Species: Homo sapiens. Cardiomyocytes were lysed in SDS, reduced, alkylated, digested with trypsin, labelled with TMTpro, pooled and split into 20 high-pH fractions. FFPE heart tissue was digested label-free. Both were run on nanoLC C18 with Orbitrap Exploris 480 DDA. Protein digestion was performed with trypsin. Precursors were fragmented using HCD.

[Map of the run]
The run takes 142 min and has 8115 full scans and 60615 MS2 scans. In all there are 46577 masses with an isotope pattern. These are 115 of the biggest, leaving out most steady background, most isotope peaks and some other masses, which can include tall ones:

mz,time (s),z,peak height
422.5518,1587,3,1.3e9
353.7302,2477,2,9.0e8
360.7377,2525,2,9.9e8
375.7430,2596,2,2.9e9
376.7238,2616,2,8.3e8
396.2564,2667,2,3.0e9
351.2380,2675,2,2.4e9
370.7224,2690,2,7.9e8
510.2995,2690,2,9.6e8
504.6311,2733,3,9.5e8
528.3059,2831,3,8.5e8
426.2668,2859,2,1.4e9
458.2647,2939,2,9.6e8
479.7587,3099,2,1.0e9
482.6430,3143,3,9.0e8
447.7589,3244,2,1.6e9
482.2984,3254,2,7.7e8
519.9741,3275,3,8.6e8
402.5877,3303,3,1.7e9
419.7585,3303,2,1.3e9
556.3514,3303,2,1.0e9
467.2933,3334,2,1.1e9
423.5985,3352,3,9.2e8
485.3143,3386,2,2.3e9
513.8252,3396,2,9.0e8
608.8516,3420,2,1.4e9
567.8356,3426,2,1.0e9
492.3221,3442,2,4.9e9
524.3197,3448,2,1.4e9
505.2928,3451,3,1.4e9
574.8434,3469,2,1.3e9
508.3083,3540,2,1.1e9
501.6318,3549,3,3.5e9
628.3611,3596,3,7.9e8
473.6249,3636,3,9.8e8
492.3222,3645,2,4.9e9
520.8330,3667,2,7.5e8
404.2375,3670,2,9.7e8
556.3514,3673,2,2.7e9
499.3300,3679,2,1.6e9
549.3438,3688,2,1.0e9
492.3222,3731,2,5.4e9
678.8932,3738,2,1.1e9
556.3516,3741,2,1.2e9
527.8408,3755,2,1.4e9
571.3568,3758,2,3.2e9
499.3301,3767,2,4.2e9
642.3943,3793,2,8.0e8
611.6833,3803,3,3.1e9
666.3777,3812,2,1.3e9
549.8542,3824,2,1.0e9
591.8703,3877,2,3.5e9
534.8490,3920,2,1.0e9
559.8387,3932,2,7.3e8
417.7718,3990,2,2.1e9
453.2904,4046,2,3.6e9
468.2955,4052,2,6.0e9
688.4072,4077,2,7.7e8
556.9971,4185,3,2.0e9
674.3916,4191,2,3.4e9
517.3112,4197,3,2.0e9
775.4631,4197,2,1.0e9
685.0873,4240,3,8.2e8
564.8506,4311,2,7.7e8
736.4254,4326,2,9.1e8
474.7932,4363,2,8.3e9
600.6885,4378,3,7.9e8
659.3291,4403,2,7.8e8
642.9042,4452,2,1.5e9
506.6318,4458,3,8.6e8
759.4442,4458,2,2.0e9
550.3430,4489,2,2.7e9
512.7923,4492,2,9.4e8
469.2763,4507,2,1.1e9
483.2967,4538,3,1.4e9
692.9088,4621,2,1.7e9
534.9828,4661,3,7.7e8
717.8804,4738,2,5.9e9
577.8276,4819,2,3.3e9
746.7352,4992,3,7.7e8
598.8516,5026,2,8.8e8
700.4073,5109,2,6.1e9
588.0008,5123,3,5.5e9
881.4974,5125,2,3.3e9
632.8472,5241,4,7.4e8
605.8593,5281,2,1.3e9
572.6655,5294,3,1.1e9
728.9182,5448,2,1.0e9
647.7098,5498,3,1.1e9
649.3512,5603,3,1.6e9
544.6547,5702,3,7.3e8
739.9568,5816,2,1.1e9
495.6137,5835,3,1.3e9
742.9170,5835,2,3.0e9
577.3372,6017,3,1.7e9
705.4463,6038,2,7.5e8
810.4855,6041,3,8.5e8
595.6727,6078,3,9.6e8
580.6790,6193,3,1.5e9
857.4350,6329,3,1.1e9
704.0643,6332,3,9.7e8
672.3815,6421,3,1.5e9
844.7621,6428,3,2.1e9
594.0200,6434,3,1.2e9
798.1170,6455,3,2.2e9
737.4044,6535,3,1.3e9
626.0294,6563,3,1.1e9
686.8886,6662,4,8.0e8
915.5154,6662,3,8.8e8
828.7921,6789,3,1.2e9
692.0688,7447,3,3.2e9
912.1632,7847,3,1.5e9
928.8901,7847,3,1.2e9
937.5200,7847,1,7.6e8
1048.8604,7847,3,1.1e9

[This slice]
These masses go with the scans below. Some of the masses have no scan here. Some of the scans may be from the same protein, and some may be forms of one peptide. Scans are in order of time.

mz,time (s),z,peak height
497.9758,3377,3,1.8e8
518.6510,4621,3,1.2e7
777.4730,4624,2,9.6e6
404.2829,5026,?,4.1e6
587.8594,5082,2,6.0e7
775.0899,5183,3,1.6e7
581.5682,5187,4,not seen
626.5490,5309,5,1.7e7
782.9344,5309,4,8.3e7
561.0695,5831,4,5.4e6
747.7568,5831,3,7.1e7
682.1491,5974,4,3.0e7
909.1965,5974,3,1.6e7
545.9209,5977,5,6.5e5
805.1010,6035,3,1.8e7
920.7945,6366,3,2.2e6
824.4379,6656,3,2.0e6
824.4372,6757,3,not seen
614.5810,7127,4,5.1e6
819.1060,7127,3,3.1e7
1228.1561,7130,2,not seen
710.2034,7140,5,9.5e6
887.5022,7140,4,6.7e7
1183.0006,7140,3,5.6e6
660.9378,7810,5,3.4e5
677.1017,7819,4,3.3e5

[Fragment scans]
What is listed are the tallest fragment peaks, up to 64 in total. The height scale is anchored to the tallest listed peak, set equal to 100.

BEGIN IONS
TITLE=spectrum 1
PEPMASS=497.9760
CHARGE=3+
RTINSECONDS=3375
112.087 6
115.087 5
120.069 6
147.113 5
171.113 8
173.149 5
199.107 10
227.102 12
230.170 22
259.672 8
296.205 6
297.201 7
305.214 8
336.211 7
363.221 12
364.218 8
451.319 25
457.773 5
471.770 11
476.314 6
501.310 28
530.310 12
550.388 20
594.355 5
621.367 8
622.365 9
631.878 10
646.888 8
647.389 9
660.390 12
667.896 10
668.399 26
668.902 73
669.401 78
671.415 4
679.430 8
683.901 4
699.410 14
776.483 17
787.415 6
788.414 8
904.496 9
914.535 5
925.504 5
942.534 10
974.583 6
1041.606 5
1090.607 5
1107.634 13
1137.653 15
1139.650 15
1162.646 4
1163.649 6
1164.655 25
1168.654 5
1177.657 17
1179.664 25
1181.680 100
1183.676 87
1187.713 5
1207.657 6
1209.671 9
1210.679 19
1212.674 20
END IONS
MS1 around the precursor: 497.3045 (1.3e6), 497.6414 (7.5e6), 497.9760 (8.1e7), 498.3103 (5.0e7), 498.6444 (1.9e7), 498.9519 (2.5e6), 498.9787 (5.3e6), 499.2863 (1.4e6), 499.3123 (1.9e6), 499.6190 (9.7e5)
Leading candidate: [TMTpro]-GRPTPEVK[TMTpro] 99%
Protein: Titin (TTN, Q8WZ42)
Annotation: {"112.087": "Imm-R-NH3", "259.672": "b2^2", "305.214": "whole tag", "451.319": "y1", "471.770": "b6^2", "501.310": "b2-NH3", "550.388": "y2", "679.430": "y3", "699.410": "b4-NH3", "776.483": "y4", "914.535": "a6", "925.504": "b6-NH3", "942.534": "b6", "974.583": "y6", "1041.606": "b7"}

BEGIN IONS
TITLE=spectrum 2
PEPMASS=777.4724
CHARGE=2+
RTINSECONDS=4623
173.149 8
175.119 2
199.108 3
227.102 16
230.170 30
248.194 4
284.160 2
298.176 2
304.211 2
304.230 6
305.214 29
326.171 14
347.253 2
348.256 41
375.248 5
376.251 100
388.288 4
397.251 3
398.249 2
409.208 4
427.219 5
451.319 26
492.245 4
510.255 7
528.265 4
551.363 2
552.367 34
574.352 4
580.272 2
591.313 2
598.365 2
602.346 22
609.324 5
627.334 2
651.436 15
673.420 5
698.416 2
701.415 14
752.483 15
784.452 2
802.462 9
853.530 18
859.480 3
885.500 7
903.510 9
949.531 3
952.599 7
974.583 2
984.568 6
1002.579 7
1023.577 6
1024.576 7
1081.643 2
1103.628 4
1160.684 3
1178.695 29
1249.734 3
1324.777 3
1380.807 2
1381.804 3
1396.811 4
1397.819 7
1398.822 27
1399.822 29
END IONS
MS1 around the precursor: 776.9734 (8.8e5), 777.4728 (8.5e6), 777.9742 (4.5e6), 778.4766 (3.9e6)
Leading candidate: [TMTpro]-APEVTTVTK[TMTpro] 99%
Protein: Titin (TTN, Q8WZ42)
Annotation: {"199.108": "int(PE-CO)", "227.102": "int(PE)", "305.214": "whole tag", "326.171": "int(PEV)", "348.256": "a1", "376.251": "b1", "427.219": "int(PEVT)", "451.319": "y1", "528.265": "int(PEVTT)", "552.367": "y2", "574.352": "a3", "602.346": "b3", "627.334": "int(PEVTTV)", "651.436": "y3", "673.420": "a4", "701.415": "b4", "752.483": "y4", "784.452": "b5-H2O", "802.462": "b5", "853.530": "y5", "885.500": "b6-H2O", "903.510": "b6", "952.599": "y6", "974.583": "a7", "984.568": "b7-H2O", "1002.579": "b7", "1081.643": "y7", "1103.628": "b8", "1160.684": "y8-H2O", "1178.695": "y8"}

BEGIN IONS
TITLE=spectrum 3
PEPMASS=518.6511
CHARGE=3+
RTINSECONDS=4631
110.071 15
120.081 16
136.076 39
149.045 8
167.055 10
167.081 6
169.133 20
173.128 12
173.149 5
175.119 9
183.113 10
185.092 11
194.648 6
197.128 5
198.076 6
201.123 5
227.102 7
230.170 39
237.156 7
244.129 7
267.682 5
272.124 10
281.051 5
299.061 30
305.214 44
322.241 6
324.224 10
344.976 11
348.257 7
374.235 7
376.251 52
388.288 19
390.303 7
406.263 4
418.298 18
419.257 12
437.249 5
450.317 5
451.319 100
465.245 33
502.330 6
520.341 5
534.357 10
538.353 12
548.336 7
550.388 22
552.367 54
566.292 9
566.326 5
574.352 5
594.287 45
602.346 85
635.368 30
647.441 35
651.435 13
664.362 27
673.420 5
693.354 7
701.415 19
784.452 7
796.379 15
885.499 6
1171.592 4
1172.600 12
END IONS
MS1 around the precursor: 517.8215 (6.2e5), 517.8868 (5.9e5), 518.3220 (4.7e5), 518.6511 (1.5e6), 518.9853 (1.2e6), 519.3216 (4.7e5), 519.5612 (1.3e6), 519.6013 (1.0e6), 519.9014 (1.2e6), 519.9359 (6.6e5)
The same neutral mass as scan 2, at another charge and at about the same time. Recurring here: scan 2's b1, b3, b4, y1, y2 and y3.
Leading candidate: [TMTpro]-APEVTTVTK[TMTpro] 99%
Protein: Titin (TTN, Q8WZ42)
Annotation: {"267.682": "y2-H2O^2", "305.214": "whole tag", "348.257": "a1", "376.251": "b1", "451.319": "y1", "534.357": "y2-H2O", "552.367": "y2", "574.352": "a3", "602.346": "b3", "651.435": "y3", "673.420": "a4", "701.415": "b4", "784.452": "b5-H2O", "885.499": "b6-H2O"}

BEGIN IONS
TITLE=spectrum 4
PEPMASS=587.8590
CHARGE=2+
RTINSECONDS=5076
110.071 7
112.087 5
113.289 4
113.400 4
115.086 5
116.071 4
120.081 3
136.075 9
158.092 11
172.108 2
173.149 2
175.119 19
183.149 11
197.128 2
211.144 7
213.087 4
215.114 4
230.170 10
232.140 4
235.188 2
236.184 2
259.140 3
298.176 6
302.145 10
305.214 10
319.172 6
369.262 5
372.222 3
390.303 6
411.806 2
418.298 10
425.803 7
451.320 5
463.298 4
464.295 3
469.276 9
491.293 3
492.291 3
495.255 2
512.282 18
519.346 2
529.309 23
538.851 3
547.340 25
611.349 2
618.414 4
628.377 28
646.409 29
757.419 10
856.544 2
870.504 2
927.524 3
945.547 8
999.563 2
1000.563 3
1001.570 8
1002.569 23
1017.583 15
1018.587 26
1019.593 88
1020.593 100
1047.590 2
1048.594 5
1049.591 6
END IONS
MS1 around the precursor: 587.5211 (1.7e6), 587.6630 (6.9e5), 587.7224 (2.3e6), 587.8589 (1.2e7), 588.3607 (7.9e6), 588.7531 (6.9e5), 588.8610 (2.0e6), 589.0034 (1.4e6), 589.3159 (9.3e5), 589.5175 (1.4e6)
Leading candidate: [TMTpro]-IEVPISGR 99%
Protein: Titin (TTN, Q8WZ42)
Annotation: {"112.087": "Imm-R-NH3", "158.092": "y1-NH3", "175.119": "y1", "215.114": "y2-NH3", "232.140": "y2", "298.176": "int(PIS)", "302.145": "y3-NH3", "305.214": "whole tag", "319.172": "y3", "390.303": "a1", "418.298": "b1", "512.282": "y5-NH3", "519.346": "a2", "529.309": "y5", "547.340": "b2", "611.349": "y6-NH3", "618.414": "a3", "628.377": "y6", "646.409": "b3", "757.419": "y7", "856.544": "b5"}

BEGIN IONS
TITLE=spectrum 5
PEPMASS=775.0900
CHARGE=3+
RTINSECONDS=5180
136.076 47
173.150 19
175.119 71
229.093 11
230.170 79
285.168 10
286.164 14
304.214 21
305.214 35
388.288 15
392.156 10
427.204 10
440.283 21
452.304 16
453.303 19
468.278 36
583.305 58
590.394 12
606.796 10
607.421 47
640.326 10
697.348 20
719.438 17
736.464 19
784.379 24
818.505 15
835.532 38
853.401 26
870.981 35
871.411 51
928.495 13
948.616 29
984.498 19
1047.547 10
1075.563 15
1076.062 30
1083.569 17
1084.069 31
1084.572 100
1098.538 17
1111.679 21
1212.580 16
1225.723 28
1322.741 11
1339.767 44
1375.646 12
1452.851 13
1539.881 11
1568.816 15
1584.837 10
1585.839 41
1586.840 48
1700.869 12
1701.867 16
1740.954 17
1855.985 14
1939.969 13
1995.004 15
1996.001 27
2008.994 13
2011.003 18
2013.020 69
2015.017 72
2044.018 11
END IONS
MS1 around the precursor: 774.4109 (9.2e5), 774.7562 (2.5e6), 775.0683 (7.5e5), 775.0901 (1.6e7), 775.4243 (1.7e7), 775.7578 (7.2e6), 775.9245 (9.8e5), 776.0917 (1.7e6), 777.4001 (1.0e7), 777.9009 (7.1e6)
Leading candidate: [TMTpro]-YDGGSSINNYIVEK[TMTpro]R 99%
Protein: Titin (TTN, Q8WZ42)
Annotation: {"136.076": "Imm-Y", "175.119": "y1", "229.093": "int(NN)", "304.214": "y2^2", "305.214": "whole tag", "392.156": "int(NNY)", "440.283": "a1", "468.278": "b1", "583.305": "b2", "590.394": "y2-NH3", "607.421": "y2", "640.326": "b3", "697.348": "b4", "719.438": "y3-NH3", "736.464": "y3", "784.379": "b5", "818.505": "y4-NH3", "835.532": "y4", "853.401": "b6-H2O", "870.981": "y13^2", "871.411": "b6", "928.495": "y14^2", "948.616": "y5", "984.498": "b7", "1098.538": "b8", "1111.679": "y6", "1212.580": "b9", "1225.723": "y7", "1322.741": "y8-NH3", "1339.767": "y8", "1375.646": "b10", "1452.851": "y9", "1539.881": "y10", "1740.954": "y13", "1855.985": "y14"}

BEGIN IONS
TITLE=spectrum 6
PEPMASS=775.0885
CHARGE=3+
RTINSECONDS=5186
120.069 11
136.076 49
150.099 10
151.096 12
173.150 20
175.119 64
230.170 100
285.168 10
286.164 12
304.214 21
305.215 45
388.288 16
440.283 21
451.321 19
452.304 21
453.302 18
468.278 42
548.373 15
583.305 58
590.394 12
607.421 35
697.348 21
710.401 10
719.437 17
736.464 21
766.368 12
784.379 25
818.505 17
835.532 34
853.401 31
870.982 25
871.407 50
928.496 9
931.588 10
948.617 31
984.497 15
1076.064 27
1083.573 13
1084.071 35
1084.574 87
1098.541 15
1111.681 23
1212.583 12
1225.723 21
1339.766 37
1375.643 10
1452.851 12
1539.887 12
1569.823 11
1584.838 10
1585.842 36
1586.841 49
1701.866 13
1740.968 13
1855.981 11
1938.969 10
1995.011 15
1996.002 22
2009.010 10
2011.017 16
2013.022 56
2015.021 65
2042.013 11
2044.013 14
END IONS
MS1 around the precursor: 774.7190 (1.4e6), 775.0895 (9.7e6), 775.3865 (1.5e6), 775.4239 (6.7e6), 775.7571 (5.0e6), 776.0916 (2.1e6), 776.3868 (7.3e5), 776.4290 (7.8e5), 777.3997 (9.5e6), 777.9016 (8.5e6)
Same precursor as scan 5 and at about the same time. Shared peaks include that scan's y7, y8, y9, y10, y13, y13^2, y14 and y14^2.
Leading candidate: [TMTpro]-YDGGSSINNYIVEK[TMTpro]R 99%
Protein: Titin (TTN, Q8WZ42)
Annotation: {"136.076": "Imm-Y", "175.119": "y1", "304.214": "y2^2", "305.215": "whole tag", "440.283": "a1", "468.278": "b1", "583.305": "b2", "590.394": "y2-NH3", "607.421": "y2", "697.348": "b4", "719.437": "y3-NH3", "736.464": "y3", "766.368": "b5-H2O", "784.379": "b5", "818.505": "y4-NH3", "835.532": "y4", "853.401": "b6-H2O", "870.982": "y13^2", "871.407": "b6", "928.496": "y14^2", "931.588": "y5-NH3", "948.617": "y5", "984.497": "b7", "1098.541": "b8", "1111.681": "y6", "1212.583": "b9", "1225.723": "y7", "1339.766": "y8", "1375.643": "b10", "1452.851": "y9", "1539.887": "y10", "1740.968": "y13", "1855.981": "y14"}

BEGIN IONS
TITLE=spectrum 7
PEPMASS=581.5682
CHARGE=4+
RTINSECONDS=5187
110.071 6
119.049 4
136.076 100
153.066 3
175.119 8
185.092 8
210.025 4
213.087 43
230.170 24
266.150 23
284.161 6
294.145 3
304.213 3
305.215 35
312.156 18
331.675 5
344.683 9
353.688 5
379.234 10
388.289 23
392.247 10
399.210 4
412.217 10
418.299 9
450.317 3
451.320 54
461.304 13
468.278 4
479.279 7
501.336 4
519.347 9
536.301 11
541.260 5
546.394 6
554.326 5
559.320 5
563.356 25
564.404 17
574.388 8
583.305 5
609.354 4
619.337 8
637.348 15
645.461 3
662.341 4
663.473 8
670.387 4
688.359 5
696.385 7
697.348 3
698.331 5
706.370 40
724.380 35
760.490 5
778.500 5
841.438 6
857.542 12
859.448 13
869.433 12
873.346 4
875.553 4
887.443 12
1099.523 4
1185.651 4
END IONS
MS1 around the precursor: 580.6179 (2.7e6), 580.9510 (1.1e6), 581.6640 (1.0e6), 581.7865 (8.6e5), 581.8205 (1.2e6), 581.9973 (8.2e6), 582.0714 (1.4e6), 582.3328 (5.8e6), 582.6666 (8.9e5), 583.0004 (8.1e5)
The same neutral mass as scan 6, at another charge and at about the same time. Shared peaks include that scan's b1, b2, b4, y1 and y2^2.
Leading candidate: [TMTpro]-YDGGSSINNYIVEK[TMTpro]R 90%
Protein: Titin (TTN, Q8WZ42)
Annotation: {"136.076": "Imm-Y", "175.119": "y1", "304.213": "y2^2", "305.215": "whole tag", "468.278": "b1", "583.305": "b2", "619.337": "y14^3", "670.387": "y8^2", "697.348": "b4"}

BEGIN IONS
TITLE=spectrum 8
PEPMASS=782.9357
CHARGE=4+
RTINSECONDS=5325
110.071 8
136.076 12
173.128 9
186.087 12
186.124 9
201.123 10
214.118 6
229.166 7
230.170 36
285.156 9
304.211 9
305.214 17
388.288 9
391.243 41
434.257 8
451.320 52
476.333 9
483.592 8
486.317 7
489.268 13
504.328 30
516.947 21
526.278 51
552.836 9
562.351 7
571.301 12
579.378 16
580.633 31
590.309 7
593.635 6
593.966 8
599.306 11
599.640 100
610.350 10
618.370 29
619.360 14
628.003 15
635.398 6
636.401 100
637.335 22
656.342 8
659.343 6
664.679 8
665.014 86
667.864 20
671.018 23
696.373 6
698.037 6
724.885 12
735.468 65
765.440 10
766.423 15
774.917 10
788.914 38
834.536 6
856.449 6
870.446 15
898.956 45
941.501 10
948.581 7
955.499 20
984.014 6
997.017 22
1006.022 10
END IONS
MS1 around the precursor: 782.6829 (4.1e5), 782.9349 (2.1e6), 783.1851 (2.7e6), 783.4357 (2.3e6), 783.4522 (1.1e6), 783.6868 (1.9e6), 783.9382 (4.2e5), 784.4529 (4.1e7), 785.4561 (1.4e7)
Leading candidate: [TMTpro]-ETHK[TMTpro]DDGGQYGITVANVVGQK[TMTpro] 99%
Protein: Titin (TTN, Q8WZ42)
Annotation: {"110.071": "Imm-H", "136.076": "Imm-Y", "173.128": "int(TV-CO)", "186.087": "int(GQ)", "186.124": "int(NV-CO)", "201.123": "int(TV)", "214.118": "int(NV)", "285.156": "int(VAN)", "305.214": "whole tag", "434.257": "b1", "451.320": "y1", "483.592": "b8^3", "526.278": "b9^3", "552.836": "b4^2", "562.351": "y2-NH3", "579.378": "y2", "580.633": "b10^3", "599.640": "b11^3", "610.350": "b5^2", "636.401": "y3", "637.335": "b12^3", "667.864": "b6^2", "671.018": "b13^3", "696.373": "b7^2", "724.885": "b8^2", "735.468": "y4", "788.914": "b9^2", "834.536": "y5", "870.446": "b10^2", "898.956": "b11^2", "948.581": "y6", "955.499": "b12^2", "997.017": "b13-H2O^2", "1006.022": "b13^2"}

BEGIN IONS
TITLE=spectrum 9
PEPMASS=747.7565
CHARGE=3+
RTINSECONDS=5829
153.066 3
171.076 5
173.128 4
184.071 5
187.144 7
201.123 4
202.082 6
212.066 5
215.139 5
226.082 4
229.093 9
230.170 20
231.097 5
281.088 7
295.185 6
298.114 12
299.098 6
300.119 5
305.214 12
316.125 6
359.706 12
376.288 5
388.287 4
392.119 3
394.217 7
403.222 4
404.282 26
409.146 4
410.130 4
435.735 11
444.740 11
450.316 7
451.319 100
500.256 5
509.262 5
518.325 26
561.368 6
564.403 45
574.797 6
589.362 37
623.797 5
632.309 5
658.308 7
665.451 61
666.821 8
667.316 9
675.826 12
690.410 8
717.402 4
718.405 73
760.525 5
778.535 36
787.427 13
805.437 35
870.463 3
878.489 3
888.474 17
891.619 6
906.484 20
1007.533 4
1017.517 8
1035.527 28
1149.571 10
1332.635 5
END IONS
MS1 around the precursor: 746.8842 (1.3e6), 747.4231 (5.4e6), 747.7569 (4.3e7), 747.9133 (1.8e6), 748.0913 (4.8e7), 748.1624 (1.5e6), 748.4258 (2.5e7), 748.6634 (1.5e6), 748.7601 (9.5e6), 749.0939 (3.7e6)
Leading candidate: [TMTpro]-VNAESTENNSLLTIK[TMTpro] 99%
Protein: Titin (TTN, Q8WZ42)
Annotation: {"173.128": "int(SL-CO)", "184.071": "int(NS-H2O)", "187.144": "int(LT-CO)", "201.123": "int(SL)", "202.082": "int(NS)", "215.139": "int(LT)", "229.093": "int(NN)", "231.097": "int(TE)", "298.114": "int(NNS-H2O)", "305.214": "whole tag", "316.125": "int(NNS)", "376.288": "a1", "404.282": "b1", "451.319": "y1", "518.325": "b2", "561.368": "a3", "564.403": "y2", "589.362": "b3", "665.451": "y3", "690.410": "a4", "718.405": "b4", "760.525": "y4-H2O", "778.535": "y4", "787.427": "b5-H2O", "805.437": "b5", "878.489": "a6", "888.474": "b6-H2O", "891.619": "y5", "906.484": "b6", "1007.533": "a7", "1017.517": "b7-H2O", "1035.527": "b7", "1149.571": "b8", "1332.635": "b10-H2O"}

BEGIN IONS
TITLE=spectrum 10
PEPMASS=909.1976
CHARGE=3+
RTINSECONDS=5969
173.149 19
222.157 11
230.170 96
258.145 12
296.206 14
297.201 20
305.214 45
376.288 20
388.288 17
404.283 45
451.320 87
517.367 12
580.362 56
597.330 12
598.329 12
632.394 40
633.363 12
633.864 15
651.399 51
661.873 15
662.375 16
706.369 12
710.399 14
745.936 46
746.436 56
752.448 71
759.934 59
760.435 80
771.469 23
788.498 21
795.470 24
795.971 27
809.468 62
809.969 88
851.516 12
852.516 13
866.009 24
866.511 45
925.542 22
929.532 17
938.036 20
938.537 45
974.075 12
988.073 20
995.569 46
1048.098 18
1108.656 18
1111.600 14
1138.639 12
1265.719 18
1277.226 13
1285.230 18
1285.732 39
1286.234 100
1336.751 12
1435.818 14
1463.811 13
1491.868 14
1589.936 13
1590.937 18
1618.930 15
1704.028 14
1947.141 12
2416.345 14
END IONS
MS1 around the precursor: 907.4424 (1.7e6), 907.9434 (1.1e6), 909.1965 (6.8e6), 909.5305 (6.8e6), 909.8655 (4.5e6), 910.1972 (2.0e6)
Leading candidate: [TMTpro]-VLDRPGPPEGPVVISGVTAEK[TMTpro] 99%
Protein: Titin (TTN, Q8WZ42)
Annotation: {"258.145": "int(ISG)", "305.214": "whole tag", "376.288": "a1", "404.283": "b1", "451.320": "y1", "517.367": "b2", "580.362": "y2", "632.394": "b3", "633.363": "b9^2", "633.864": "b9^2 isotope", "651.399": "y3", "661.873": "b10^2", "662.375": "b10^2 isotope", "710.399": "b11^2", "752.448": "y4", "759.934": "b12^2", "760.435": "b12^2 isotope", "771.469": "b4-NH3", "788.498": "b4", "809.468": "b13^2", "809.969": "b13^2 isotope", "851.516": "y5", "852.516": "y5 isotope", "866.009": "b14^2", "866.511": "b14^2 isotope", "925.542": "b6-NH3", "929.532": "b16-NH3^2", "938.036": "b16^2", "995.569": "y7", "1108.656": "y8", "1265.719": "b9"}

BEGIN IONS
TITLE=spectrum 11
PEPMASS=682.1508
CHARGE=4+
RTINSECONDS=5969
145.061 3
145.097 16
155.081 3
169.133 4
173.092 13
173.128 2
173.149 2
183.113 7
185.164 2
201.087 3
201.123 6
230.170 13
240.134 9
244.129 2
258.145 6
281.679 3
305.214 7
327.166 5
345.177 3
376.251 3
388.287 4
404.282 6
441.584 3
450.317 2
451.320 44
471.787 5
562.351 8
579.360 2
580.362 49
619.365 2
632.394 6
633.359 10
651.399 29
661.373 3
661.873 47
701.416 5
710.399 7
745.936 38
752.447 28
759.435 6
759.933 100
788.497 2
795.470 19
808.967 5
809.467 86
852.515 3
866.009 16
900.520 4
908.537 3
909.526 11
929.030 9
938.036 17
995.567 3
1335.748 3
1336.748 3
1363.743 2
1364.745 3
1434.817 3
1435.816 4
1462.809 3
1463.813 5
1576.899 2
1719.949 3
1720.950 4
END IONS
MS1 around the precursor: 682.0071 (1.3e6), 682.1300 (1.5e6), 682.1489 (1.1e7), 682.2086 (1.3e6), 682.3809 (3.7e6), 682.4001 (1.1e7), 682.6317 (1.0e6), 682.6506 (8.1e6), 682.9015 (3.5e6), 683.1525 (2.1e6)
Same neutral mass as scan 10, in a different charge state and at about the same time. Shared peaks include that scan's b13^2, b14^2, b16^2, y1, y2, y3, y4 and y7.
Leading candidate: [TMTpro]-VLDRPGPPEGPVVISGVTAEK[TMTpro] 99%
Protein: Titin (TTN, Q8WZ42)
Annotation: {"145.061": "int(SG)", "145.097": "int(TA-CO)", "155.081": "int(PG)", "173.092": "int(TA)", "173.128": "int(IS-CO)", "183.113": "int(IS-H2O)", "201.087": "int(AE)", "201.123": "int(IS)", "240.134": "int(ISG-H2O)", "244.129": "int(SGV)", "258.145": "int(ISG)", "281.679": "y2-H2O^2", "305.214": "whole tag", "345.177": "int(SGVT)", "404.282": "b1", "451.320": "y1", "471.787": "b6^2", "562.351": "y2-H2O", "580.362": "y2", "632.394": "b3", "633.359": "b9^2", "651.399": "y3", "661.873": "b10^2", "710.399": "b11^2", "752.447": "y4", "759.933": "b12^2", "788.497": "b4", "809.467": "b13^2", "866.009": "b14^2", "900.520": "b15-H2O^2", "908.537": "y6", "909.526": "b15^2", "929.030": "b16-H2O^2", "938.036": "b16^2", "995.567": "y7"}

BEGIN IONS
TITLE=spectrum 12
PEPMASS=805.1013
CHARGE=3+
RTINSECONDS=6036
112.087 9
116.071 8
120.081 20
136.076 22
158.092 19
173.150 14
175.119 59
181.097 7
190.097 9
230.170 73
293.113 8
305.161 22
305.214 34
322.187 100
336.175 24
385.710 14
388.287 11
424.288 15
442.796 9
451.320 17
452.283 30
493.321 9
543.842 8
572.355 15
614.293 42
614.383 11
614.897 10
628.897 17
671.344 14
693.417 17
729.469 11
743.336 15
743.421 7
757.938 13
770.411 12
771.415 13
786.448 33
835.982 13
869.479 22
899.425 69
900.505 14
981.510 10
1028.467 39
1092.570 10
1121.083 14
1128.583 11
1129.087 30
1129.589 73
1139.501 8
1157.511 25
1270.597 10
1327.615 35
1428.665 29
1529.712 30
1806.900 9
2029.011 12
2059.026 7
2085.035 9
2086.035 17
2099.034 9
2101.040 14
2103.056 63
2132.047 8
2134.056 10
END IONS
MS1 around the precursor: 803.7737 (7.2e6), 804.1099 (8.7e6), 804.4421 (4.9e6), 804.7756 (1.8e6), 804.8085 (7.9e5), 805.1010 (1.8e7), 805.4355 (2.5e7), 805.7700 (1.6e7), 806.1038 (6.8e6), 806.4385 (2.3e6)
Leading candidate: [TMTpro]-FK[TMTpro]TTGLEEGVEYEFR 99%
Protein: Titin (TTN, Q8WZ42)
Annotation: {"112.087": "Imm-R-NH3", "120.081": "Imm-F", "136.076": "Imm-Y", "158.092": "y1-NH3", "175.119": "y1", "293.113": "int(EY)", "305.161": "y2-NH3", "305.214": "whole tag", "322.187": "y2", "424.288": "a1", "442.796": "b2^2", "452.283": "b1", "493.321": "b3^2", "543.842": "b4^2", "572.355": "b5^2", "614.293": "y4", "628.897": "b6^2", "693.417": "b7^2", "743.336": "y5", "757.938": "b8^2", "786.448": "b9^2", "835.982": "b10^2", "899.425": "y7", "900.505": "b11^2", "981.510": "y14^2", "1028.467": "y8", "1139.501": "y9-H2O", "1157.511": "y9", "1270.597": "y10", "1327.615": "y11", "1428.665": "y12", "1529.712": "y13"}
Probable second peptide in the scan: [TMTpro]-HNDVVPTMAQGVLEYK[TMTpro], charge 3, m/z 803.78; its peaks: y1 451.320, y2 614.383, b3 671.344, y3 743.421, b4 770.411, b5 869.479

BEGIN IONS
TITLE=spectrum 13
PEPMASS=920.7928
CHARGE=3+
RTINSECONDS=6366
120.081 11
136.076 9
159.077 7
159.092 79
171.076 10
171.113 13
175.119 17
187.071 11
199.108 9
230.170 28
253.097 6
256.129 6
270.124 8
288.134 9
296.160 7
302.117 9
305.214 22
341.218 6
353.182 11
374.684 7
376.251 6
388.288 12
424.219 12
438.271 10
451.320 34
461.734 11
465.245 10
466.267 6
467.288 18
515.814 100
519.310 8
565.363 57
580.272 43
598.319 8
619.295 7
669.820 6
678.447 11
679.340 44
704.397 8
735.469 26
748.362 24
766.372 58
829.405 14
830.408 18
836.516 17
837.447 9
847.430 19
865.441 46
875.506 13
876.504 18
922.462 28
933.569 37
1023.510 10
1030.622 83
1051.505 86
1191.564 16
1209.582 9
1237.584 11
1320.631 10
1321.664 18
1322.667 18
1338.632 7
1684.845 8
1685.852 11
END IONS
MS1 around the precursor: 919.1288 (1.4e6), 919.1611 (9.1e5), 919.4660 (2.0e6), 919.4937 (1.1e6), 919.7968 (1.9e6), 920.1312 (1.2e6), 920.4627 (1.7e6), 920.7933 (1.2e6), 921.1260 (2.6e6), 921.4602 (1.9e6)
Leading candidate: [TMTpro]-C[Carbamidomethyl]DVSVGEWTMC[Carbamidomethyl]TPPTGINK[TMTpro] 99%
Protein: Titin (TTN, Q8WZ42)
Annotation: {"159.077": "int(TG)", "159.092": "Imm-W", "171.113": "int(GI)", "187.071": "int(GE)", "199.108": "int(TP)", "256.129": "int(PTG)", "270.124": "int(WT-H2O)", "288.134": "int(WT)", "296.160": "int(TPP)", "305.214": "whole tag", "353.182": "int(PPTG)", "451.320": "y1", "465.245": "b1", "466.267": "int(PPTGI)", "467.288": "y6^2", "515.814": "y7^2", "565.363": "y2", "580.272": "b2", "678.447": "y3", "679.340": "b3", "735.469": "y4", "748.362": "b4-H2O", "766.372": "b4", "836.516": "y5", "837.447": "a5", "847.430": "b5-H2O", "865.441": "b5", "922.462": "b6", "933.569": "y6", "1023.510": "a7", "1030.622": "y7", "1051.505": "b7", "1209.582": "a8", "1237.584": "b8", "1320.631": "b9-H2O", "1338.632": "b9"}

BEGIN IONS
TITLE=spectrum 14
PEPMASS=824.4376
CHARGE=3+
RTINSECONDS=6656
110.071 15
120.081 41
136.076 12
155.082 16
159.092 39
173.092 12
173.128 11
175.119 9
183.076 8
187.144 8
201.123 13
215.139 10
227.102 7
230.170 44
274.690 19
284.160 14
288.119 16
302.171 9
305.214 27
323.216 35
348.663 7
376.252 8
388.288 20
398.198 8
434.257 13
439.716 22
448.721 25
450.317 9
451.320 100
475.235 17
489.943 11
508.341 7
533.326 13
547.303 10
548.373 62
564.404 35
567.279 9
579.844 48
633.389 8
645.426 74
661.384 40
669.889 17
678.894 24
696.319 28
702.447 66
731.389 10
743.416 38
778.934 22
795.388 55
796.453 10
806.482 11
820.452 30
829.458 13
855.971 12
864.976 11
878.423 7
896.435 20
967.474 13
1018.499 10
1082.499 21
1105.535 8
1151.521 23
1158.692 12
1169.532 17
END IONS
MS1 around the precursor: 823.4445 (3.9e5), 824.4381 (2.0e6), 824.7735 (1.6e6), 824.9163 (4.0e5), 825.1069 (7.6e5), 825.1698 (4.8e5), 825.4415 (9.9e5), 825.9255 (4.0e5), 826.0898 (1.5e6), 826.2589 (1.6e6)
Leading candidate: [TMTpro]-M[Oxidation]DEVTADSITLSWGPPK[TMTpro] 99%
Protein: Titin (TTN, Q8WZ42)
Annotation: {"155.082": "int(GP)", "159.092": "Imm-W", "173.092": "int(TA)", "173.128": "int(VT-CO)", "187.144": "int(IT-CO)", "201.123": "int(VT)", "215.139": "int(IT)", "274.690": "y2^2", "284.160": "int(SIT-H2O)", "288.119": "int(TAD)", "302.171": "int(SIT)", "305.214": "whole tag", "323.216": "y3^2", "451.320": "y1", "548.373": "y2", "567.279": "b2", "645.426": "y3", "696.319": "b3", "702.447": "y4", "731.389": "b4-CH4SO", "795.388": "b4", "878.423": "b5-H2O", "896.435": "b5", "967.474": "b6", "1018.499": "b7-CH4SO", "1082.499": "b7", "1105.535": "b8-CH4SO", "1151.521": "b8-H2O", "1169.532": "b8"}

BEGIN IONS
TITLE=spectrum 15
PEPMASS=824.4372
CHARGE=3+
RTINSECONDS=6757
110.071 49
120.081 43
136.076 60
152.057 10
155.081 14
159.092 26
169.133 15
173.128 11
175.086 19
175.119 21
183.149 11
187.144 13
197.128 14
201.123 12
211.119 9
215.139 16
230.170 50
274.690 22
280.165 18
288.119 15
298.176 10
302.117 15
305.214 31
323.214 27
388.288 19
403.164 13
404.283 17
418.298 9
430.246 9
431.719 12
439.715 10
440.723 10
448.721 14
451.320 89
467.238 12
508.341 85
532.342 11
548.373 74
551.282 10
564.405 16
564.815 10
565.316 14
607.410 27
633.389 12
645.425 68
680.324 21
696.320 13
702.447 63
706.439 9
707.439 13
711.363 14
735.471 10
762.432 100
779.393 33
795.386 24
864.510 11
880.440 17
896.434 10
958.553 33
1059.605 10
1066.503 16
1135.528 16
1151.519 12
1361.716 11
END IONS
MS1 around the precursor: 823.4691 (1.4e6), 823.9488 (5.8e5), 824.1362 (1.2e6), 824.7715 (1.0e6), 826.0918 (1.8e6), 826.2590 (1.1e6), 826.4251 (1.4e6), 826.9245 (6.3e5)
The same precursor as scan 14, but 2 min later. A modification may sit on another residue here, which would move the fragments between the two sites. The peaks in common include that scan's y1, y2, y2^2, y3, y3^2 and y4.
Leading candidate: [TMTpro]-MDEVTADSITLSW[Oxidation]GPPK[TMTpro] 80% / [TMTpro]-M[Oxidation]DEVTADSITLSWGPPK[TMTpro] 15%
Protein: Titin (TTN, Q8WZ42)
Annotation (best match): {"159.092": "Imm-W", "274.690": "y2^2", "288.119": "int(TAD)", "305.214": "whole tag", "323.214": "y3^2", "451.320": "y1", "548.373": "y2", "551.282": "b2", "645.425": "y3", "680.324": "b3", "702.447": "y4", "779.393": "b4", "880.440": "b5", "1066.503": "b7", "1135.528": "b8-H2O"}

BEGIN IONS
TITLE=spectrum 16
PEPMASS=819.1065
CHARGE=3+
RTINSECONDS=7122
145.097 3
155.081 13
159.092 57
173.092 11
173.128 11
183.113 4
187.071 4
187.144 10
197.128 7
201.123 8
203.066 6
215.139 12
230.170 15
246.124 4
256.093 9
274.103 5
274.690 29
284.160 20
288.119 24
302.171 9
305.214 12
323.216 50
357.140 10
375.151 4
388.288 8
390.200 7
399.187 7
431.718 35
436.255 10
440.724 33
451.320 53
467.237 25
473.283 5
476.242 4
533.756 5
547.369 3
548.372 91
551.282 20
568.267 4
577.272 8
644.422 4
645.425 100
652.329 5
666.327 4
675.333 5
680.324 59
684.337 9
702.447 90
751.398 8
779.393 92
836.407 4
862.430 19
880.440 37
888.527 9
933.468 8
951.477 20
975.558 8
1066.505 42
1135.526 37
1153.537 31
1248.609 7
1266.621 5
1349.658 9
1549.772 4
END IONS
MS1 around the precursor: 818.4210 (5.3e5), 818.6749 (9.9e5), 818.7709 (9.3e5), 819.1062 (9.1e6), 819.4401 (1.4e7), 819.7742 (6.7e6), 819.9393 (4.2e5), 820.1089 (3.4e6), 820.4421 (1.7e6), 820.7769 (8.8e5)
Relative to scan 14, the neutral mass is about 15.99 Da lighter. The peaks in common include scan 14's y1, y2, y2^2, y3, y3^2 and y4. Shifted by that mass: scan 14's b2 to 551.282, b3 to 680.324, b4 to 779.393, b5 to 880.440, b6 to 951.477.
Leading candidate: [TMTpro]-MDEVTADSITLSWGPPK[TMTpro] 99%
Protein: Titin (TTN, Q8WZ42)
Annotation: {"145.097": "int(TA-CO)", "155.081": "int(GP)", "159.092": "Imm-W", "173.092": "int(TA)", "173.128": "int(VT-CO)", "183.113": "int(VT-H2O)", "187.071": "int(AD)", "187.144": "int(IT-CO)", "197.128": "int(IT-H2O)", "201.123": "int(VT)", "203.066": "int(DS)", "215.139": "int(IT)", "256.093": "int(ADS-H2O)", "274.103": "int(ADS)", "274.690": "y2^2", "284.160": "int(SIT-H2O)", "288.119": "int(TAD)", "302.171": "int(SIT)", "305.214": "whole tag", "323.216": "y3^2", "375.151": "int(TADS)", "436.255": "b1", "451.320": "y1", "548.372": "y2", "551.282": "b2", "645.425": "y3", "652.329": "a3", "680.324": "b3", "702.447": "y4", "751.398": "a4", "779.393": "b4", "862.430": "b5-H2O", "880.440": "b5", "888.527": "y5", "933.468": "b6-H2O", "951.477": "b6", "975.558": "y6", "1066.505": "b7", "1135.526": "b8-H2O", "1153.537": "b8", "1248.609": "b9-H2O", "1266.621": "b9", "1349.658": "b10-H2O", "1549.772": "b12-H2O"}

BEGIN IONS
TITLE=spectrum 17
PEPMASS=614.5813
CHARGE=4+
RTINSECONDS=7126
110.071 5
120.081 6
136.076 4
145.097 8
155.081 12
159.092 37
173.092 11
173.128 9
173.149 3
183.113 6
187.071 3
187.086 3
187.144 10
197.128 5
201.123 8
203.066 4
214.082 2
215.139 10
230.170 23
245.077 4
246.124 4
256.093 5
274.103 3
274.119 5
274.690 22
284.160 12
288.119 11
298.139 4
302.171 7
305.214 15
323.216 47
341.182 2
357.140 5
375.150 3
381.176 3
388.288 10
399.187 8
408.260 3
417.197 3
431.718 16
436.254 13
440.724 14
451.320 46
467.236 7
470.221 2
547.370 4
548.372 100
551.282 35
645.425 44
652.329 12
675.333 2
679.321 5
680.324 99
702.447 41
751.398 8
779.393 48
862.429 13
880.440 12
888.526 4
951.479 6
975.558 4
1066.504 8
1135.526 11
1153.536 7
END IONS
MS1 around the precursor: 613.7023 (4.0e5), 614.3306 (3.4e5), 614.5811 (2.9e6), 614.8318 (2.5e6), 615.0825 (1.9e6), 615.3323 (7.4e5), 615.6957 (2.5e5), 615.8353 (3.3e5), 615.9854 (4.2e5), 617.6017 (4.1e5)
Same neutral mass as scan 16, at another charge and at about the same time. Shared peaks include that scan's y1, y2, y2^2, y3, y3^2, y4, y5 and y6.
Leading candidate: [TMTpro]-MDEVTADSITLSWGPPK[TMTpro] 99%
Protein: Titin (TTN, Q8WZ42)
Annotation: {"145.097": "int(TA-CO)", "155.081": "int(GP)", "159.092": "Imm-W", "173.092": "int(TA)", "173.128": "int(VT-CO)", "183.113": "int(VT-H2O)", "187.071": "int(AD)", "187.144": "int(IT-CO)", "197.128": "int(IT-H2O)", "201.123": "int(VT)", "203.066": "int(DS)", "215.139": "int(IT)", "245.077": "int(DE)", "246.124": "int(SW-CO)", "256.093": "int(ADS-H2O)", "274.103": "int(ADS)", "274.119": "int(SW)", "274.690": "y2^2", "284.160": "int(SIT-H2O)", "288.119": "int(TAD)", "302.171": "int(SIT)", "305.214": "whole tag", "323.216": "y3^2", "375.150": "int(TADS)", "408.260": "a1", "417.197": "int(DSIT)", "436.254": "b1", "451.320": "y1", "548.372": "y2", "551.282": "b2", "645.425": "y3", "652.329": "a3", "680.324": "b3", "702.447": "y4", "751.398": "a4", "779.393": "b4", "862.429": "b5-H2O", "880.440": "b5", "888.526": "y5", "951.479": "b6", "975.558": "y6", "1066.504": "b7", "1135.526": "b8-H2O", "1153.536": "b8"}

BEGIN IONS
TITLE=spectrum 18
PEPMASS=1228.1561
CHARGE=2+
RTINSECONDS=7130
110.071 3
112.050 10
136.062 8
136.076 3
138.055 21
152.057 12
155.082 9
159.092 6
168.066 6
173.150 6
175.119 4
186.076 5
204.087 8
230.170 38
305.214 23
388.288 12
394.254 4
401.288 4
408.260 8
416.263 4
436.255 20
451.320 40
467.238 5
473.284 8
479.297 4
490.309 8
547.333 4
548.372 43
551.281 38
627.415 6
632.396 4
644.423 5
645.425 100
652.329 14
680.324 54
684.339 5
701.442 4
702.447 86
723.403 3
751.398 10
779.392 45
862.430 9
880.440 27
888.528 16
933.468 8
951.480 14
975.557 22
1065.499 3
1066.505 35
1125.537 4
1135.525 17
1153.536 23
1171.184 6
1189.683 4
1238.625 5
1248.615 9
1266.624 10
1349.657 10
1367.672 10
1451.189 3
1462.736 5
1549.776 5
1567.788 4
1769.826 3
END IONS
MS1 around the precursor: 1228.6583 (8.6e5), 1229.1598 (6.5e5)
The same neutral mass as scan 16, at another charge and at about the same time. Shared peaks include that scan's b8, b9, y1, y2, y3, y4, y5 and y6.
Leading candidate: [TMTpro]-MDEVTADSITLSWGPPK[TMTpro] 99%
Protein: Titin (TTN, Q8WZ42)
Annotation: {"155.082": "int(GP)", "159.092": "Imm-W", "305.214": "whole tag", "408.260": "a1", "436.255": "b1", "451.320": "y1", "548.372": "y2", "551.281": "b2", "627.415": "y3-H2O", "645.425": "y3", "652.329": "a3", "680.324": "b3", "702.447": "y4", "751.398": "a4", "779.392": "b4", "862.430": "b5-H2O", "880.440": "b5", "888.528": "y5", "933.468": "b6-H2O", "951.480": "b6", "975.557": "y6", "1066.505": "b7", "1125.537": "a8", "1135.525": "b8-H2O", "1153.536": "b8", "1189.683": "y8", "1238.625": "a9", "1248.615": "b9-H2O", "1266.624": "b9", "1349.657": "b10-H2O", "1367.672": "b10", "1462.736": "b11-H2O", "1549.776": "b12-H2O", "1567.788": "b12"}

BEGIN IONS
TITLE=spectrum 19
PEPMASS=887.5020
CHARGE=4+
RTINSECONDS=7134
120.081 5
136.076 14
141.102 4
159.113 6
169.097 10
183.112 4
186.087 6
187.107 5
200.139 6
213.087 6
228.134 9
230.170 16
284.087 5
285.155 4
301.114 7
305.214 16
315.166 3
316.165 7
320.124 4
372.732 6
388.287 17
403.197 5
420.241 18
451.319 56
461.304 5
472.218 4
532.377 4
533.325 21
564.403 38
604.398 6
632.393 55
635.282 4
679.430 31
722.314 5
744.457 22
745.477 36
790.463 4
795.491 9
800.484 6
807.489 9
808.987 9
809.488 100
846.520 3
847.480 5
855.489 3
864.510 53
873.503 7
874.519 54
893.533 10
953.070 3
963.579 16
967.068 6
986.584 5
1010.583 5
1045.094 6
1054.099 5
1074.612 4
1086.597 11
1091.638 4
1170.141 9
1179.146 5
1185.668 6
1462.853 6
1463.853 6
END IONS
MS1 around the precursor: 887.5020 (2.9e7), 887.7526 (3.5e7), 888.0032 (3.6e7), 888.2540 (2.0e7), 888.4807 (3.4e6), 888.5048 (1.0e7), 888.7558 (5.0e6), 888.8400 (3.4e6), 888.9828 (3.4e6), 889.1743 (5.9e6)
Leading candidate: [TMTpro]-DLVIEPDVK[TMTpro]PAFSSYSVQVGQDLK[TMTpro] 99%
Protein: Titin (TTN, Q8WZ42)
Annotation: {"120.081": "Imm-F", "136.076": "Imm-Y", "141.102": "int(PA-CO)", "159.113": "int(SV-CO)", "169.097": "int(PA)", "186.087": "int(GQ)", "187.107": "int(SV)", "200.139": "int(VQ-CO)", "213.087": "int(PD)", "228.134": "int(VQ)", "285.155": "int(QVG)", "301.114": "int(GQD)", "305.214": "whole tag", "315.166": "int(SVQ)", "316.165": "int(PAF)", "403.197": "int(PAFS)", "420.241": "b1", "451.319": "y1", "532.377": "int(VK[TMTpro])", "533.325": "b2", "564.403": "y2", "604.398": "a3", "632.393": "b3", "679.430": "y3", "744.457": "int(PDVK[TMTpro])", "745.477": "b4", "790.463": "y4-NH3", "800.484": "b9-H2O^2", "807.489": "y4", "809.488": "b9^2", "846.520": "a5", "847.480": "y5-NH3", "864.510": "y5", "874.519": "b5", "893.533": "b11^2", "963.579": "y6", "967.068": "b12^2", "1010.583": "b13^2", "1045.094": "b14-H2O^2", "1054.099": "b14^2", "1074.612": "y7-NH3", "1086.597": "b7", "1091.638": "y7", "1170.141": "b16-H2O^2", "1179.146": "b16^2", "1185.668": "b8"}

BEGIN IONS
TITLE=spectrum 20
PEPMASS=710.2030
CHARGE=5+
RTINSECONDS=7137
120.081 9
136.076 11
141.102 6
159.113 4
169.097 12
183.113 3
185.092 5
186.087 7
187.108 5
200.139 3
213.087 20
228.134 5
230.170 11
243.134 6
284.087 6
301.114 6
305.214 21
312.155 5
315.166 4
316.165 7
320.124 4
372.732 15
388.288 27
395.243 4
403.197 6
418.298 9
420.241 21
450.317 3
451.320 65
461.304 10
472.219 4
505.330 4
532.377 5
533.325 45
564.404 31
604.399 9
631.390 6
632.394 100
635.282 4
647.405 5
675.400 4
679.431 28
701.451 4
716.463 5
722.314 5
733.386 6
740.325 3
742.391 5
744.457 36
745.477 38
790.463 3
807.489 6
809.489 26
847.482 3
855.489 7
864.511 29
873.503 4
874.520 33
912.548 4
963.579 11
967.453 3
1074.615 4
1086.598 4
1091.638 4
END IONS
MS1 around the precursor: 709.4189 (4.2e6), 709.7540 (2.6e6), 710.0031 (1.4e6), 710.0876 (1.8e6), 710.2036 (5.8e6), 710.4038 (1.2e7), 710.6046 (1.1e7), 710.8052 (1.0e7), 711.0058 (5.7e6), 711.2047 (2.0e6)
Same neutral mass as scan 19, in a different charge state and at about the same time. Recurring here: that scan's b9^2, y1, y2, y3, y4, y5, y6 and y7.
Leading candidate: [TMTpro]-DLVIEPDVK[TMTpro]PAFSSYSVQVGQDLK[TMTpro] 99%
Protein: Titin (TTN, Q8WZ42)
Annotation: {"120.081": "Imm-F", "136.076": "Imm-Y", "141.102": "int(PA-CO)", "159.113": "int(SV-CO)", "169.097": "int(PA)", "185.092": "int(PD-CO)", "186.087": "int(GQ)", "187.108": "int(SV)", "200.139": "int(VQ-CO)", "213.087": "int(PD)", "228.134": "int(VQ)", "243.134": "int(IE)", "301.114": "int(GQD)", "305.214": "whole tag", "312.155": "int(PDV)", "315.166": "int(SVQ)", "316.165": "int(PAF)", "395.243": "y4-H2O^2", "403.197": "int(PAFS)", "420.241": "b1", "451.320": "y1", "505.330": "a2", "532.377": "int(VK[TMTpro])", "533.325": "b2", "564.404": "y2", "604.399": "a3", "632.394": "b3", "647.405": "int(DVK[TMTpro])", "679.431": "y3", "744.457": "int(PDVK[TMTpro])", "745.477": "b4", "790.463": "y4-NH3", "807.489": "y4", "809.489": "b9^2", "847.482": "y5-NH3", "864.511": "y5", "874.520": "b5", "912.548": "int(PDVK[TMTpro]PA)", "963.579": "y6", "1074.615": "y7-NH3", "1086.598": "b7", "1091.638": "y7"}

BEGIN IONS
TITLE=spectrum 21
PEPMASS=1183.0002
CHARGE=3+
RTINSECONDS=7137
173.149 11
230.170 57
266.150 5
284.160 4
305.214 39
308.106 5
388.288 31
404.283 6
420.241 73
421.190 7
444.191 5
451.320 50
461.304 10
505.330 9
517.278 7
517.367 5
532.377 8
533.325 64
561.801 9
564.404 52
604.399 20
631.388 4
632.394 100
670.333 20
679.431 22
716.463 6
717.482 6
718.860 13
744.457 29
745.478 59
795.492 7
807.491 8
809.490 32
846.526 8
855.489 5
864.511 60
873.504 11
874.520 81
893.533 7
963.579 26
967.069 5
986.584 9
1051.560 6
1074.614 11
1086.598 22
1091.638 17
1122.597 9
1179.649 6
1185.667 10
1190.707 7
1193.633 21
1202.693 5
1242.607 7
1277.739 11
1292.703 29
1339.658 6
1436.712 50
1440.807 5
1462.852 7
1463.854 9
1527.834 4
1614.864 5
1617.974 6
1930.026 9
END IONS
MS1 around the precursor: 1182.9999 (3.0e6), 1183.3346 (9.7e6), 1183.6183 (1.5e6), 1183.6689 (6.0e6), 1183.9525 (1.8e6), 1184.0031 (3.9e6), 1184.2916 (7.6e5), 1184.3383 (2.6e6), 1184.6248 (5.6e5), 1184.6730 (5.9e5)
The same neutral mass as scan 19, at another charge and at about the same time. Recurring here: that scan's b12^2, y1, y2, y3, y4, y5, y6 and y7.
Leading candidate: [TMTpro]-DLVIEPDVK[TMTpro]PAFSSYSVQVGQDLK[TMTpro] 99%
Protein: Titin (TTN, Q8WZ42)
Annotation: {"305.214": "whole tag", "420.241": "b1", "451.320": "y1", "505.330": "a2", "532.377": "int(VK[TMTpro])", "533.325": "b2", "564.404": "y2", "604.399": "a3", "632.394": "b3", "679.431": "y3", "717.482": "a4", "744.457": "int(PDVK[TMTpro])", "745.478": "b4", "807.491": "y4", "809.490": "b9^2", "846.526": "a5", "864.511": "y5", "874.520": "b5", "893.533": "b11^2", "963.579": "y6", "967.069": "b12^2", "1074.614": "y7-NH3", "1086.598": "b7", "1091.638": "y7", "1185.667": "b8", "1190.707": "y8", "1277.739": "y9", "1292.703": "b18^2", "1440.807": "y10", "1527.834": "y11", "1614.864": "y12", "1617.974": "b9", "1930.026": "y15"}

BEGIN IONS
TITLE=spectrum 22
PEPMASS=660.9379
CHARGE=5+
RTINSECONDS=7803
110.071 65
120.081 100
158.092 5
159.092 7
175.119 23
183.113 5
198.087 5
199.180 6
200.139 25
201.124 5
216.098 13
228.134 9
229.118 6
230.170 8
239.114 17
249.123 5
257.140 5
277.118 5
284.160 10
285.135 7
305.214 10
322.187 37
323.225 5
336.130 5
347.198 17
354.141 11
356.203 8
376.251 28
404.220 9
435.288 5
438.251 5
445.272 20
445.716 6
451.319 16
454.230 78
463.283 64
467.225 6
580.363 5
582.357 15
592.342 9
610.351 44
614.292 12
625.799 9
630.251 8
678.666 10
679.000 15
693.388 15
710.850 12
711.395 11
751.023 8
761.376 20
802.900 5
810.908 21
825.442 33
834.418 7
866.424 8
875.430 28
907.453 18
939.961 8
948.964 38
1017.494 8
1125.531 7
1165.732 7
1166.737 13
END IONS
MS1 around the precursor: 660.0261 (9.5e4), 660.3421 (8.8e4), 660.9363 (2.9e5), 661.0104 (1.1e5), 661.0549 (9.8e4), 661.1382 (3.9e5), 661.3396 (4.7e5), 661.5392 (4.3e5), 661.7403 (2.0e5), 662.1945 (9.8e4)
Leading candidate: [TMTpro]-ASFTNIIDTHFEVTGLVEDHRYEFR 99%
Protein: Titin (TTN, Q8WZ42)
Annotation: {"110.071": "Imm-H", "120.081": "Imm-F", "158.092": "y1-NH3", "175.119": "y1", "183.113": "int(VT-H2O)", "198.087": "int(TN-H2O)", "200.139": "int(NI-CO)", "201.124": "int(VT)", "216.098": "int(TN)", "228.134": "int(NI)", "229.118": "int(ID)", "239.114": "int(TH)", "249.123": "int(FT)", "257.140": "int(HF-CO)", "277.118": "int(FE)", "285.135": "int(HF)", "305.214": "whole tag", "322.187": "y2", "336.130": "int(DTH-H2O)", "354.141": "int(DTH)", "376.251": "b1", "435.288": "a2", "445.272": "b2-H2O", "445.716": "y6-NH3^2", "454.230": "y6^2", "463.283": "b2", "467.225": "int(IDTH)", "582.357": "a3", "592.342": "b3-H2O", "610.351": "b3", "614.292": "y4", "625.799": "y9^2", "678.666": "y16^3", "679.000": "y16^3 isotope", "693.388": "b4-H2O", "710.850": "y11^2", "711.395": "b4", "761.376": "y12^2", "810.908": "y13^2", "825.442": "b5", "866.424": "y14-H2O^2", "875.430": "y14^2", "907.453": "y6", "939.961": "y15-H2O^2", "948.964": "y15^2", "1017.494": "y16^2", "1125.531": "y18^2"}

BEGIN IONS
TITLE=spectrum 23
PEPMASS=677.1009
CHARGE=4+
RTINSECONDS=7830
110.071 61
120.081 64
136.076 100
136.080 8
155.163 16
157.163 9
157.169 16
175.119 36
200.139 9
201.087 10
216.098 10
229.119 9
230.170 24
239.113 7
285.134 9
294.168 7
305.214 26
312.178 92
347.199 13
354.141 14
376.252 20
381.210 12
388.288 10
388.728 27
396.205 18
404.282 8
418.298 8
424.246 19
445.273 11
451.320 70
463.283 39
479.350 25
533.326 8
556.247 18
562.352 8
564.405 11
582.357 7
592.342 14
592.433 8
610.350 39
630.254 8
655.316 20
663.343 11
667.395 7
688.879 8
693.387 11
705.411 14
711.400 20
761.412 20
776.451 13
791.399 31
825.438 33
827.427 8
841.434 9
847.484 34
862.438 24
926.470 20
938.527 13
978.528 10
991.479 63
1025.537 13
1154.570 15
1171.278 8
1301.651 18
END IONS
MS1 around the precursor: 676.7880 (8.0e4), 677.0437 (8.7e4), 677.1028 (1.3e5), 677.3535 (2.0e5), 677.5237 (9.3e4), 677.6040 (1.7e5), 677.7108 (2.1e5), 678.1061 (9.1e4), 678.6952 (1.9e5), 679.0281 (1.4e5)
Relative to scan 22, the neutral mass is about 595.28 Da lighter. The peaks in common include scan 22's b1, b2, b3, b4, b5 and y1. Moved by the same mass: that scan's y6 to 312.178 (y2 here).
Leading candidate: [TMTpro]-ASFTNIIDTHFEVTGLVEDHR 99%
Protein: Titin (TTN, Q8WZ42)
Annotation: {"110.071": "Imm-H", "120.081": "Imm-F", "175.119": "y1", "216.098": "int(TN)", "229.119": "int(ID)", "239.113": "int(TH)", "285.134": "int(HF)", "294.168": "y2-H2O", "305.214": "whole tag", "312.178": "y2", "354.141": "int(DTH)", "376.252": "b1", "445.273": "b2-H2O", "463.283": "b2", "556.247": "y4", "582.357": "a3", "592.342": "b3-H2O", "610.350": "b3", "655.316": "y5", "693.387": "b4-H2O", "711.400": "b4", "825.438": "b5", "926.470": "y8", "938.527": "b6", "1025.537": "y9", "1154.570": "y10", "1301.651": "y11"}

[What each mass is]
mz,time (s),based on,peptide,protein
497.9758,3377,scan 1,[TMTpro]-GRPTPEVK[TMTpro],TTN
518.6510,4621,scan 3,[TMTpro]-APEVTTVTK[TMTpro],TTN
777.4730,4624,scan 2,[TMTpro]-APEVTTVTK[TMTpro],TTN
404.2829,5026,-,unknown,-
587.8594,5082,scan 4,[TMTpro]-IEVPISGR,TTN
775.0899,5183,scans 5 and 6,[TMTpro]-YDGGSSINNYIVEK[TMTpro]R,TTN
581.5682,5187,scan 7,[TMTpro]-YDGGSSINNYIVEK[TMTpro]R,TTN
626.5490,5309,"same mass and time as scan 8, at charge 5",[TMTpro]-ETHK[TMTpro]DDGGQYGITVANVVGQK[TMTpro],TTN
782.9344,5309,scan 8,[TMTpro]-ETHK[TMTpro]DDGGQYGITVANVVGQK[TMTpro],TTN
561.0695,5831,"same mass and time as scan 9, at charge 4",[TMTpro]-VNAESTENNSLLTIK[TMTpro],TTN
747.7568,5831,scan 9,[TMTpro]-VNAESTENNSLLTIK[TMTpro],TTN
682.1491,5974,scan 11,[TMTpro]-VLDRPGPPEGPVVISGVTAEK[TMTpro],TTN
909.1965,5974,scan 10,[TMTpro]-VLDRPGPPEGPVVISGVTAEK[TMTpro],TTN
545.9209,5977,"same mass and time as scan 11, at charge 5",[TMTpro]-VLDRPGPPEGPVVISGVTAEK[TMTpro],TTN
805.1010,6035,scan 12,[TMTpro]-FK[TMTpro]TTGLEEGVEYEFR,TTN
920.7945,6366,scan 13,[TMTpro]-C[Carbamidomethyl]DVSVGEWTMC[Carbamidomethyl]TPPTGINK[TMTpro],TTN
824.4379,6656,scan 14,[TMTpro]-M[Oxidation]DEVTADSITLSWGPPK[TMTpro],TTN
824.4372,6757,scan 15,[TMTpro]-MDEVTADSITLSW[Oxidation]GPPK[TMTpro] (site uncertain),TTN
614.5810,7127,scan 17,[TMTpro]-MDEVTADSITLSWGPPK[TMTpro],TTN
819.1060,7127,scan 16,[TMTpro]-MDEVTADSITLSWGPPK[TMTpro],TTN
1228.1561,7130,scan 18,[TMTpro]-MDEVTADSITLSWGPPK[TMTpro],TTN
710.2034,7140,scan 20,[TMTpro]-DLVIEPDVK[TMTpro]PAFSSYSVQVGQDLK[TMTpro],TTN
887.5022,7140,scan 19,[TMTpro]-DLVIEPDVK[TMTpro]PAFSSYSVQVGQDLK[TMTpro],TTN
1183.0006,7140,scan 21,[TMTpro]-DLVIEPDVK[TMTpro]PAFSSYSVQVGQDLK[TMTpro],TTN
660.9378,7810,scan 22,[TMTpro]-ASFTNIIDTHFEVTGLVEDHRYEFR,TTN
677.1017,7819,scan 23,[TMTpro]-ASFTNIIDTHFEVTGLVEDHR,TTN

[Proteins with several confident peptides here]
- Scans 1, 2, 3, 4, 5, 6, 7, 8, 9, 10, 11, 12, 13, 14, 15, 16, 17, 18, 19, 20, 21, 22 and 23: 13 peptides of Titin (TTN, Q8WZ42). These scans cover residues 23121-23135, 23177-23208, 23327-23341, 23415-23439, 23560-23580, 23669-23677, 23804-23822, 23895-23902, 24152-24183 and 24218-24238 of its 34350 residues.